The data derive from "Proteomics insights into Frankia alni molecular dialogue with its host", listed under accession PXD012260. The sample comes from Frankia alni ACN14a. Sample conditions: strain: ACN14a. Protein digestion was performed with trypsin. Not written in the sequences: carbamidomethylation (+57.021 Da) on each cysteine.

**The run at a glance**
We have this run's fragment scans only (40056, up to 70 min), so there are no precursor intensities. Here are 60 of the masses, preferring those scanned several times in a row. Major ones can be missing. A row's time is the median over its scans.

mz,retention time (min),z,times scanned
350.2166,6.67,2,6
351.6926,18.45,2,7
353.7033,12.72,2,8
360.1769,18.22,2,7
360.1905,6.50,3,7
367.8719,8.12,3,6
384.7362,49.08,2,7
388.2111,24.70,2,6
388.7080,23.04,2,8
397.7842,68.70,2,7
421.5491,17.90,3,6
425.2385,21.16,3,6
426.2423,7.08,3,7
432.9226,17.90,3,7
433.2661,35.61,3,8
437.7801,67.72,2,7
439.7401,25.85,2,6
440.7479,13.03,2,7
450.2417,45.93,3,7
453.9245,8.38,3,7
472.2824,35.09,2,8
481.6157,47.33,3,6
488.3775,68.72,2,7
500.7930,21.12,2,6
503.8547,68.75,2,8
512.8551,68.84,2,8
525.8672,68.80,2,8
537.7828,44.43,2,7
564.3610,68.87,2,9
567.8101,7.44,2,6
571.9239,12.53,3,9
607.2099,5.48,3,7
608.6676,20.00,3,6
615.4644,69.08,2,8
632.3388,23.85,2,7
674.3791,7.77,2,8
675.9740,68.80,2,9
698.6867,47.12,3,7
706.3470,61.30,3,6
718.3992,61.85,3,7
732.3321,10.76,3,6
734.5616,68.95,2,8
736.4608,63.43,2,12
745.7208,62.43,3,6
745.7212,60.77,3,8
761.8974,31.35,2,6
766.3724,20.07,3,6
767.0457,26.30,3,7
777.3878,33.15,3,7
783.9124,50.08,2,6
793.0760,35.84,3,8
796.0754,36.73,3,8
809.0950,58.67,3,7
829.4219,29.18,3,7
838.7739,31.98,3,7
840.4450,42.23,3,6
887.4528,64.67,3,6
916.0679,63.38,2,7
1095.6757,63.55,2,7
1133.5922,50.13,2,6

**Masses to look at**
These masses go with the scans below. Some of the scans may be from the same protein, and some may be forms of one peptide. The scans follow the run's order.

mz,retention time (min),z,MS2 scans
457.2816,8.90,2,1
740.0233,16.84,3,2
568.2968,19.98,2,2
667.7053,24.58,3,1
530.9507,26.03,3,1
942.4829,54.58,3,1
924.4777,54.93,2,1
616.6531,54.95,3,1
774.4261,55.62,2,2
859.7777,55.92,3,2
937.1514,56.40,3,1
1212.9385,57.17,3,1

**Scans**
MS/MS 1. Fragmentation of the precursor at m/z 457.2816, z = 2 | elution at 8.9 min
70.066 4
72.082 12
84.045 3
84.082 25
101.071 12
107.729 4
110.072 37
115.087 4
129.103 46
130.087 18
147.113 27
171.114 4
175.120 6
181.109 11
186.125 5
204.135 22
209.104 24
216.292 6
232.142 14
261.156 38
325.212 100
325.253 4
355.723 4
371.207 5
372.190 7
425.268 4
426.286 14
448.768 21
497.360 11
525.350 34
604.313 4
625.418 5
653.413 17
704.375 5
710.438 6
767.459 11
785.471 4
Explained peaks: y1-H2O at 129.103 | y3 at 261.156 | b5 at 525.350 | y1 at 147.113 | K-NH3 immonium at 84.082 | y2 at 204.135 | precursor-NH3(2+) at 448.768 | y1-NH3 at 130.087 | b6 at 653.413 | b4 at 426.286 | Q immonium at 101.071 | V immonium at 72.082 | a5 at 497.360 | b8 at 767.459 | y4-NH3 at 372.190 | b7 at 710.438 | y2-H2O at 186.125 | a6 at 625.418 | y4-H2O at 371.207 | b7(2+) at 355.723 | Q-NH3 immonium at 84.045
Peptide candidates:
* RVVAVQGGK - 0.99

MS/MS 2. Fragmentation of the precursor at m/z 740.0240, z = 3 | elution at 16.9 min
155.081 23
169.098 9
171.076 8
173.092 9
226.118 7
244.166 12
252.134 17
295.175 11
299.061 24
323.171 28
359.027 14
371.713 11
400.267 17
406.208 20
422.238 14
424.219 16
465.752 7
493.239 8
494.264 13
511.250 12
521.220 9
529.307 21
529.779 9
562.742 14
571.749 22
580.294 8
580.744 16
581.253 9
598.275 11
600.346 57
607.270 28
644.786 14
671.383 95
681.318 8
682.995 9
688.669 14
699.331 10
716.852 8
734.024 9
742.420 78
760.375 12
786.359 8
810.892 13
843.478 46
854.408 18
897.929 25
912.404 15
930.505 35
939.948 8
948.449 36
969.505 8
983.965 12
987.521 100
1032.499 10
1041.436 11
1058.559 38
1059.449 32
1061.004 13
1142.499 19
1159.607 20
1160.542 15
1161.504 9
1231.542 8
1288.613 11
Explained peaks: none made
Peptide candidates: unknown

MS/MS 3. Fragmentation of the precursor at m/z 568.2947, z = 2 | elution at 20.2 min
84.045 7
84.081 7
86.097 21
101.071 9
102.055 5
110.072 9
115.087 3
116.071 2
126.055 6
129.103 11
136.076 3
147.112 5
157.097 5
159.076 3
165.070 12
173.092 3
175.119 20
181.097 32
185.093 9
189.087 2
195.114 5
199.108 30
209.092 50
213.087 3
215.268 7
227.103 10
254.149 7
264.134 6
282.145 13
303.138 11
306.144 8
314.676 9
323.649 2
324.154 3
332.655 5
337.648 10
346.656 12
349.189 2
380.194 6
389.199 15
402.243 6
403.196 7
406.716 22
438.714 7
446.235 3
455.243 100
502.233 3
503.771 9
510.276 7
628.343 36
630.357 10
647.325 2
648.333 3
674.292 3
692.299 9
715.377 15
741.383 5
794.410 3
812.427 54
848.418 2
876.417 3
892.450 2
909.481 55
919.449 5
Explained peaks: y8(2+) at 455.243 | y8 at 909.481 | y7 at 812.427 | b2-H2O at 209.092 | y5 at 628.343 | a2 at 199.108 | y7(2+) at 406.716 | y1 at 175.119 | y6 at 715.377 | PPS internal at 282.145 | b2 at 227.103 | PS internal at 185.093 | y9(2+) at 503.771 | Q immonium at 101.071 | y5(2+) at 314.676 | b3-H2O at 306.144 | b4-H2O at 403.196 | E-H2O immonium at 84.045 | y3 at 402.243 | PPS-H2O internal at 264.134 | a1 at 102.055 | PP internal at 195.114 | PS-CO internal at 157.097 | y8-H2O(2+) at 446.235 | b3 at 324.154 | y7-H2O at 794.410 | y8-NH3 at 892.450 | y6-H2O(2+) at 349.189
Peptide candidates:
* EPPPSPEQVR - 0.90

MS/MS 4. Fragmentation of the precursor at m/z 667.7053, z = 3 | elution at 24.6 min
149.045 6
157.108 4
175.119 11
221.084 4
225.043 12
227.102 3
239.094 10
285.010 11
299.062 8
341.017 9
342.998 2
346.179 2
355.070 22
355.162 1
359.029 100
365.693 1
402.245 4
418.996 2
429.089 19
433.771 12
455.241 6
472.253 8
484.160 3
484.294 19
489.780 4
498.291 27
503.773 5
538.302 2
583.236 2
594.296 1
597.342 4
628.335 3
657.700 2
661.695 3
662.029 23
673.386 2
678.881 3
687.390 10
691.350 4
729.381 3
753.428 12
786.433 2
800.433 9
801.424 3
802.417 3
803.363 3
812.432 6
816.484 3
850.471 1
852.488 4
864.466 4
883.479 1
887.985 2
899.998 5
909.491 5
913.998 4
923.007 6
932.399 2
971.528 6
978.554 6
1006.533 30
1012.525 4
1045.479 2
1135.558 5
Against scan 3, this peptide measures about 865.52 Da heavier. Recurring here: scan 3's y1, y3, y5, y7, y8, y8(2+) and y9(2+).
Explained peaks: y9 at 1006.533 | b9(2+) at 498.291 | precursor-NH3(3+) at 662.029 | b8(2+) at 433.771 | y1 at 175.119 | b13(2+) at 687.390 | b15(2+) at 800.433 | b9-NH3 at 978.554 | y17(2+) at 923.007 | y7 at 812.432 | y8(2+) at 455.241 | y8 at 909.491 | y9(2+) at 503.773 | y10 at 1135.558 | b16(2+) at 864.466 | y3 at 402.245 | b9-NH3(2+) at 489.780 | b17(2+) at 913.998 | y1-H2O at 157.108 | b6 at 597.342 | b13-NH3(2+) at 678.881 | precursor-H2O(3+) at 661.695 | y14(2+) at 802.417 | y5 at 628.335 | b10-NH3(2+) at 538.302 | PEQ internal at 355.162
Peptide candidates:
* RAAVQALREPPPSPEQVR - 0.99
Probable second peptide in the scan: HVGHLANPELEESDPAER (3+), giving y4 at 472.253 | b7 at 729.381 | y8 at 932.399 | y9 at 1045.479

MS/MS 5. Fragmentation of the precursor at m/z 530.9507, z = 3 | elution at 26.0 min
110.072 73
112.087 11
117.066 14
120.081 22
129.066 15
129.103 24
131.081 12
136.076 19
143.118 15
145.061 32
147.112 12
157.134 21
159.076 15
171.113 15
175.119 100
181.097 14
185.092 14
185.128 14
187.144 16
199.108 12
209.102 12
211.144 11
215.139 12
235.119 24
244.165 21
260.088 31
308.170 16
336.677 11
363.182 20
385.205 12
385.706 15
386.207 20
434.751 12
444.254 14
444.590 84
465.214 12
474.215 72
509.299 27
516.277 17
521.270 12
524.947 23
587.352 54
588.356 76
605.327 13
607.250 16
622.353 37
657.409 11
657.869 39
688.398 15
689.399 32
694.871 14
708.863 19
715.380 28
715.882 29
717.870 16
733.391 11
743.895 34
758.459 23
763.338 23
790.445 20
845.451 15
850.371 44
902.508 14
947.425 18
Explained peaks: y1 at 175.119 | y11(3+) at 444.590 | y9(2+) at 587.352 | y11-NH3(2+) at 657.869 | y10-NH3(2+) at 622.353 | y13-NH3(2+) at 743.895 | b2 at 145.061 | b3 at 260.088 | y12-NH3(2+)+i at 715.882 | y12-NH3(2+) at 715.380 | y8(2+) at 509.299 | precursor-H2O(3+) at 524.947 | F immonium at 120.081 | y3-NH3 at 386.207 | b13(2+) at 708.863 | y5-H2O at 688.398 | a2 at 117.066 | y7-H2O at 902.508 | R-NH3 immonium at 112.087
Peptide candidates:
* SGDASRPTIFRVER - 0.90

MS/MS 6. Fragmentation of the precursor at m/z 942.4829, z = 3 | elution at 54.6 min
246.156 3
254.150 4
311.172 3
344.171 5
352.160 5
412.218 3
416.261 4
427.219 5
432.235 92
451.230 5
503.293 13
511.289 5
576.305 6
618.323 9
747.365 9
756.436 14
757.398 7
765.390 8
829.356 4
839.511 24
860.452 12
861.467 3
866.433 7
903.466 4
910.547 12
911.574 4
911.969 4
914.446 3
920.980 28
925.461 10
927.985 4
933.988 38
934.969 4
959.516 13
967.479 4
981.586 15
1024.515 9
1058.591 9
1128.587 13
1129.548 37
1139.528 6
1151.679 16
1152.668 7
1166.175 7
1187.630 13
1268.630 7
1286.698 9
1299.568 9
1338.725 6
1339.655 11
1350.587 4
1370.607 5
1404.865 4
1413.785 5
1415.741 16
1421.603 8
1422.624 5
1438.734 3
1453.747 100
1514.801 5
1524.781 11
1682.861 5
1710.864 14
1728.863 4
Explained peaks: y8 at 839.511 | y12 at 1151.679 | y10 at 981.586 | y9 at 910.547 | b8 at 925.461 | b12 at 1421.603 | b11 at 1350.587
Peptide candidates:
* LVHDMIDTM(ox)YDAPGVGLAAPQIGVGLR - 0.70
* LVHDM(ox)IDTMYDAPGVGLAAPQIGVGLR - 0.15
The fragments leave the site open.

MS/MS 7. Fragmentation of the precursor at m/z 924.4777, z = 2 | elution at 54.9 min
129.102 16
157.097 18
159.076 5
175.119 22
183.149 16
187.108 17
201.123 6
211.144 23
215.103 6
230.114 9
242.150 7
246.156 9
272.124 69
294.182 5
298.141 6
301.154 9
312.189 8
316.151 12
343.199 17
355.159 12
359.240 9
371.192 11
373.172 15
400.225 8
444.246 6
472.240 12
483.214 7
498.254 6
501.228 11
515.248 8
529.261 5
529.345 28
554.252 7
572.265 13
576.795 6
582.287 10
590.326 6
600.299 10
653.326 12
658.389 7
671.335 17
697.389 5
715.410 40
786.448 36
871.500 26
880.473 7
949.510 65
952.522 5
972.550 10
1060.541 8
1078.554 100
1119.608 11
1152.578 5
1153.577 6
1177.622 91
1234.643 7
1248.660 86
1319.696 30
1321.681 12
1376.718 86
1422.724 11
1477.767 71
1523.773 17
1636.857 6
Explained peaks: y10 at 1078.554 | y11 at 1177.622 | y12 at 1248.660 | y14 at 1376.718 | y15 at 1477.767 | b3 at 272.124 | y9 at 949.510 | y7 at 715.410 | y8 at 786.448 | y13 at 1319.696 | y5 at 529.345 | y1 at 175.119 | b2 at 157.097 | a4 at 343.199 | b8 at 671.335 | VD-CO internal at 187.108 | a2 at 129.102 | DVTG internal at 373.172 | b5 at 472.240 | DVT internal at 316.151 | b8-H2O at 653.326 | b4 at 371.192 | b7-H2O at 582.287 | b7 at 600.299 | y3 at 359.240 | y2 at 246.156 | TGA internal at 230.114 | y10-H2O at 1060.541 | AAV internal at 242.150 | y6 at 658.389 | VD internal at 215.103 | VT internal at 201.123 | DVT-H2O internal at 298.141 | a5 at 444.246 | TG internal at 159.076 | b6 at 529.261
Peptide candidates:
* GVDVTGAAVEYAGEGLLAR - 0.99

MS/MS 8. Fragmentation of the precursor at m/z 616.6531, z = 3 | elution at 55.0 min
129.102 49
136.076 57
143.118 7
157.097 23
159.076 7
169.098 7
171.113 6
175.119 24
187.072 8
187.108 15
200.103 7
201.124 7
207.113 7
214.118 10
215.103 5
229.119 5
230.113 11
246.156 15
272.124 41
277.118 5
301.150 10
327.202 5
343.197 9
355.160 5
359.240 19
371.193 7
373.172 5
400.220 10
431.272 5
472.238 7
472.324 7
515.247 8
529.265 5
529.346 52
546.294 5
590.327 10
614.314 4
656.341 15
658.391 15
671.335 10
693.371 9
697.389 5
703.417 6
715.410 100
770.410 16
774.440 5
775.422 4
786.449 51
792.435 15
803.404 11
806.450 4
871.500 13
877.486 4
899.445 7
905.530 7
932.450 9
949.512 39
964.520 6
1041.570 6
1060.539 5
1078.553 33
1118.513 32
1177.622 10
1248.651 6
The same neutral mass as scan 7, at another charge and at about the same time. Shared peaks include scan 7's y5, y6, y7, y8, y9, y10, y11 and y12.
Explained peaks: y7 at 715.410 | Y immonium at 136.076 | y5 at 529.346 | y8 at 786.449 | a2 at 129.102 | b3 at 272.124 | y9 at 949.512 | y10 at 1078.553 | y1 at 175.119 | b2 at 157.097 | y3 at 359.240 | b9 at 770.410 | y6 at 658.391 | y2 at 246.156 | VD-CO internal at 187.108 | TGA internal at 230.113 | y11 at 1177.622 | b8 at 671.335 | TGAA internal at 301.150 | a4 at 343.197 | GE internal at 187.072 | b10 at 899.445 | y4 at 472.324 | b5 at 472.238 | VT internal at 201.124 | AV-CO internal at 143.118 | TG internal at 159.076 | b4 at 371.193 | GAA internal at 200.103 | AV internal at 171.113 | y12 at 1248.651 | y10-H2O at 1060.539 | VD internal at 215.103 | DVTG internal at 373.172 | VE internal at 229.119 | b6 at 529.265
Peptide candidates:
* GVDVTGAAVEYAGEGLLAR - 0.99
Probable second peptide in the scan: RTGLLDNLSALFDAGRK (3+), giving y4 at 431.272 | y6 at 693.371 | y7 at 806.450 | y8 at 877.486 | y9 at 964.520 | b10 at 1041.570

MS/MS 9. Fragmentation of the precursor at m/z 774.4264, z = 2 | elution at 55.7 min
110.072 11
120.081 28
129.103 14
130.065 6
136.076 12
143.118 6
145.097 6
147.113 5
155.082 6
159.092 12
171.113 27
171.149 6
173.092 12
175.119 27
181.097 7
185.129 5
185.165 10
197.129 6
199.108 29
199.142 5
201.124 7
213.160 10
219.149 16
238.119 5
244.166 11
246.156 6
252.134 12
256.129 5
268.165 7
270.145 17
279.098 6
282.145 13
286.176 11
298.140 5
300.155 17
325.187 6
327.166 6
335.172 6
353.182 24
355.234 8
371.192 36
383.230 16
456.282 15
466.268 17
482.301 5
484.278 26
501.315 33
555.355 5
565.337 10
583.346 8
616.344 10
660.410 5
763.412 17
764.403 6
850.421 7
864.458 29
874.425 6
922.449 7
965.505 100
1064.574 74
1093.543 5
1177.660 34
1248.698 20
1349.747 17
Explained peaks: y9 at 965.505 | y10 at 1064.574 | b4 at 371.192 | y11 at 1177.660 | y5 at 501.315 | b2 at 199.108 | y8 at 864.458 | F immonium at 120.081 | y1 at 175.119 | a2 at 171.113 | b5 at 484.278 | b4-H2O at 353.182 | y12 at 1248.698 | b3 at 300.155 | y7 at 763.412 | b5-H2O at 466.268 | y13 at 1349.747 | PTA internal at 270.145 | PTAL internal at 383.230 | a5 at 456.282 | b3-H2O at 282.145 | TA internal at 173.092 | PTA-H2O internal at 252.134 | TAL internal at 286.176 | LV-CO internal at 185.165 | LV internal at 213.160 | y6 at 616.344 | b6-H2O at 565.337 | b6 at 583.346 | b2-H2O at 181.097 | TAL-H2O internal at 268.165 | VT internal at 201.124 | TA-H2O internal at 155.082 | y2 at 246.156 | TA-CO internal at 145.097 | PTALV internal at 482.301 | a6 at 555.355 | AL internal at 185.129
Peptide candidates:
* TPTALVTTFDAALAR - 0.99

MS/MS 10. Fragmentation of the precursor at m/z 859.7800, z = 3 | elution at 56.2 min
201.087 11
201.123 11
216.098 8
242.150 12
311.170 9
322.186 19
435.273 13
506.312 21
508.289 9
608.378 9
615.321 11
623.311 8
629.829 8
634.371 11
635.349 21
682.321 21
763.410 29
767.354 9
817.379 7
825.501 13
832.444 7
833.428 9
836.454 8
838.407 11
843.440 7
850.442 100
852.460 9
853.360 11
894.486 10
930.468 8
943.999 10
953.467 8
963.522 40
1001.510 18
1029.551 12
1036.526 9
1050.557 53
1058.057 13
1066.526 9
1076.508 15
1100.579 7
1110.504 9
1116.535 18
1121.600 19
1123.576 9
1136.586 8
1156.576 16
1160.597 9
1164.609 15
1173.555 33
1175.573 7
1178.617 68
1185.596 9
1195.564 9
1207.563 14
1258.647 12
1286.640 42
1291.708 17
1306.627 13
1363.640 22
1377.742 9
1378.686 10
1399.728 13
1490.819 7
Explained peaks: y7 at 850.442 | y11 at 1178.617 | y9 at 1050.557 | b13 at 1286.640 | y8 at 963.522 | b12 at 1173.555 | y6 at 763.410 | y4 at 506.312 | y5 at 635.349 | y2 at 322.186 | y10 at 1121.600 | b11 at 1116.535 | b10 at 1001.510 | y12 at 1291.708 | b14 at 1399.728 | y3 at 435.273 | LGA internal at 242.150 | a13 at 1258.647 | SL internal at 201.123 | EA internal at 201.087 | y7-NH3 at 833.428 | b21(2+) at 1036.526 | y11-H2O at 1160.597 | SQ internal at 216.098 | b9 at 930.468 | y7-H2O at 832.444
Peptide candidates:
* GLYSGTIHTADGILGASLSQEALFR - 0.99

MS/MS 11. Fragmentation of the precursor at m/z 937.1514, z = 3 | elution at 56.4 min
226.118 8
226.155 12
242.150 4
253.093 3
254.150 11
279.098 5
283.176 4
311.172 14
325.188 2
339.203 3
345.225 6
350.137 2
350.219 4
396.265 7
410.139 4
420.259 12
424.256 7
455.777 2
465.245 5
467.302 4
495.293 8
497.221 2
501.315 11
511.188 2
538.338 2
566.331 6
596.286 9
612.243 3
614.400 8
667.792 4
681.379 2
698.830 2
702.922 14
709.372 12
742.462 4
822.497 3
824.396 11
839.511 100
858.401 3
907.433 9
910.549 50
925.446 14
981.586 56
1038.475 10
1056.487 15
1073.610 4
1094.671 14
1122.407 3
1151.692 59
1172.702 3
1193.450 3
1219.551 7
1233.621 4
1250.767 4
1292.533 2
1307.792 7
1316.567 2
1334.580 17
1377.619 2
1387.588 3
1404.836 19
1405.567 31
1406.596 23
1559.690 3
Explained peaks: y8 at 839.511 | y12 at 1151.692 | y10 at 981.586 | y9 at 910.549 | y15 at 1404.836 | b11 at 1334.580 | b9 at 1056.487 | PGVG internal at 311.172 | y11 at 1094.671 | b8 at 925.446 | y15(2+) at 702.922 | b6 at 709.372 | y8(2+) at 420.259 | y5 at 501.315 | b7 at 824.396 | PGV internal at 254.150 | b9-H2O at 1038.475 | b5 at 596.286 | b8-H2O at 907.433 | PQ internal at 226.118 | PQIGV internal at 495.293 | y6 at 614.400 | b10 at 1219.551 | y14 at 1307.792 | PGVGL internal at 424.256 | y3 at 345.225 | YD internal at 279.098 | b4 at 465.245 | QI internal at 242.150 | b11(2+) at 667.792 | b3 at 350.219 | y13 at 1250.767 | MYD internal at 410.139 | y7 at 742.462 | PQI internal at 339.203 | b14 at 1559.690 | HD internal at 253.093 | b16(2+) at 858.401 | APGV internal at 325.188 | YDA internal at 350.137 | b11-H2O at 1316.567 | y9(2+) at 455.777 | HDMI internal at 497.221 | a6 at 681.379 | DTMY internal at 511.188
Peptide candidates:
* LVHDMIDTMYDAPGVGLAAPQIGVGLR - 0.99

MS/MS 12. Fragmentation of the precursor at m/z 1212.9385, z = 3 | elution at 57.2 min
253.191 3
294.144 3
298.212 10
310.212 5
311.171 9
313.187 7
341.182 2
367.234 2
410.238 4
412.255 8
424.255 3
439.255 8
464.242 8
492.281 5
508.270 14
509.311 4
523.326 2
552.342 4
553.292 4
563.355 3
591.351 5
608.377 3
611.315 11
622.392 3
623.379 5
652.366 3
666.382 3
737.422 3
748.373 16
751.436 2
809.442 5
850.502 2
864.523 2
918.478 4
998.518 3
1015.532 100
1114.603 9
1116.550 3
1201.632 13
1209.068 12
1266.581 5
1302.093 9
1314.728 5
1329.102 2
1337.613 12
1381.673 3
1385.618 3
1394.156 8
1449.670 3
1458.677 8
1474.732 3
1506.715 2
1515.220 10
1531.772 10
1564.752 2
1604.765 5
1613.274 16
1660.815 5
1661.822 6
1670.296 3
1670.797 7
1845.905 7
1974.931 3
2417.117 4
Explained peaks: y9 at 1015.532 | y30(2+) at 1613.274 | y6 at 748.373 | y9(2+) at 508.270 | y11 at 1201.632 | y22(2+) at 1209.068 | y25(2+) at 1337.613 | y5 at 611.315 | y14 at 1531.772 | b3 at 298.212 | y28(2+) at 1515.220 | y24(2+) at 1302.093 | y10 at 1114.603 | VNP internal at 311.171 | PVLE internal at 439.255 | y27(2+) at 1458.677 | y26(2+) at 1394.156 | b4 at 412.255 | y4 at 464.242 | y17 at 1845.905 | y31(2+)+i at 1670.797 | VVN internal at 313.187 | y15+i at 1661.822 | y23(2+) at 1266.581 | b6-NH3 at 591.351 | y30-NH3(2+) at 1604.765 | y15 at 1660.815 | y12 at 1314.728 | b5-NH3 at 492.281 | PVLELA internal at 623.379 | PVL internal at 310.212 | PVLEL internal at 552.342 | VVNP internal at 410.238 | b5 at 509.311 | y8 at 918.478 | y22 at 2417.117 | NPVL internal at 424.255 | y18 at 1974.931 | y31(2+) at 1670.296 | b6 at 608.377 | y27-H2O(2+) at 1449.670 | b8 at 850.502 | y29(2+) at 1564.752 | y28-NH3(2+) at 1506.715 | VPGL internal at 367.234 | y25-NH3(2+) at 1329.102 | SVPG internal at 341.182
Peptide candidates:
* VVVNPVLELAADGEQQEGQEGCLSVPGLHFSTTR - 0.99

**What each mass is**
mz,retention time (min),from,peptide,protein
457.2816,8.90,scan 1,RVVAVQGGK,Acyl-CoA thioesterase (Q0RGH9)
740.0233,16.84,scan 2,unknown,-
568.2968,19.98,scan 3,EPPPSPEQVR,def
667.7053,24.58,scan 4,RAAVQALREPPPSPEQVR,def
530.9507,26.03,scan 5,SGDASRPTIFRVER,Acyl-CoA thioesterase (Q0RGH9)
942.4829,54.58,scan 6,LVHDMIDTM(ox)YDAPGVGLAAPQIGVGLR (site uncertain),def
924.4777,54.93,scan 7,GVDVTGAAVEYAGEGLLAR,def
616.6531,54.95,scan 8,GVDVTGAAVEYAGEGLLAR,def
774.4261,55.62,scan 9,TPTALVTTFDAALAR,def
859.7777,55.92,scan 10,GLYSGTIHTADGILGASLSQEALFR,Acyl-CoA thioesterase (Q0RGH9)
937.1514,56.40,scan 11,LVHDMIDTMYDAPGVGLAAPQIGVGLR,def
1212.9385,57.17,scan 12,VVVNPVLELAADGEQQEGQEGCLSVPGLHFSTTR,def

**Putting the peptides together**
- Scans 1, 5 and 10: 3 peptides of Acyl-CoA thioesterase (FRAAL4767, Q0RGH9). These scans cover residues 73-86, 97-105 and 239-263 of its 279 residues.
- Scans 3, 4, 6, 7, 8, 9, 11 and 12: 6 peptides of Peptide deformylase (def, Q0RM09). These scans cover residues 14-55, 76-109, 117-135 and 159-176 of its 190 residues.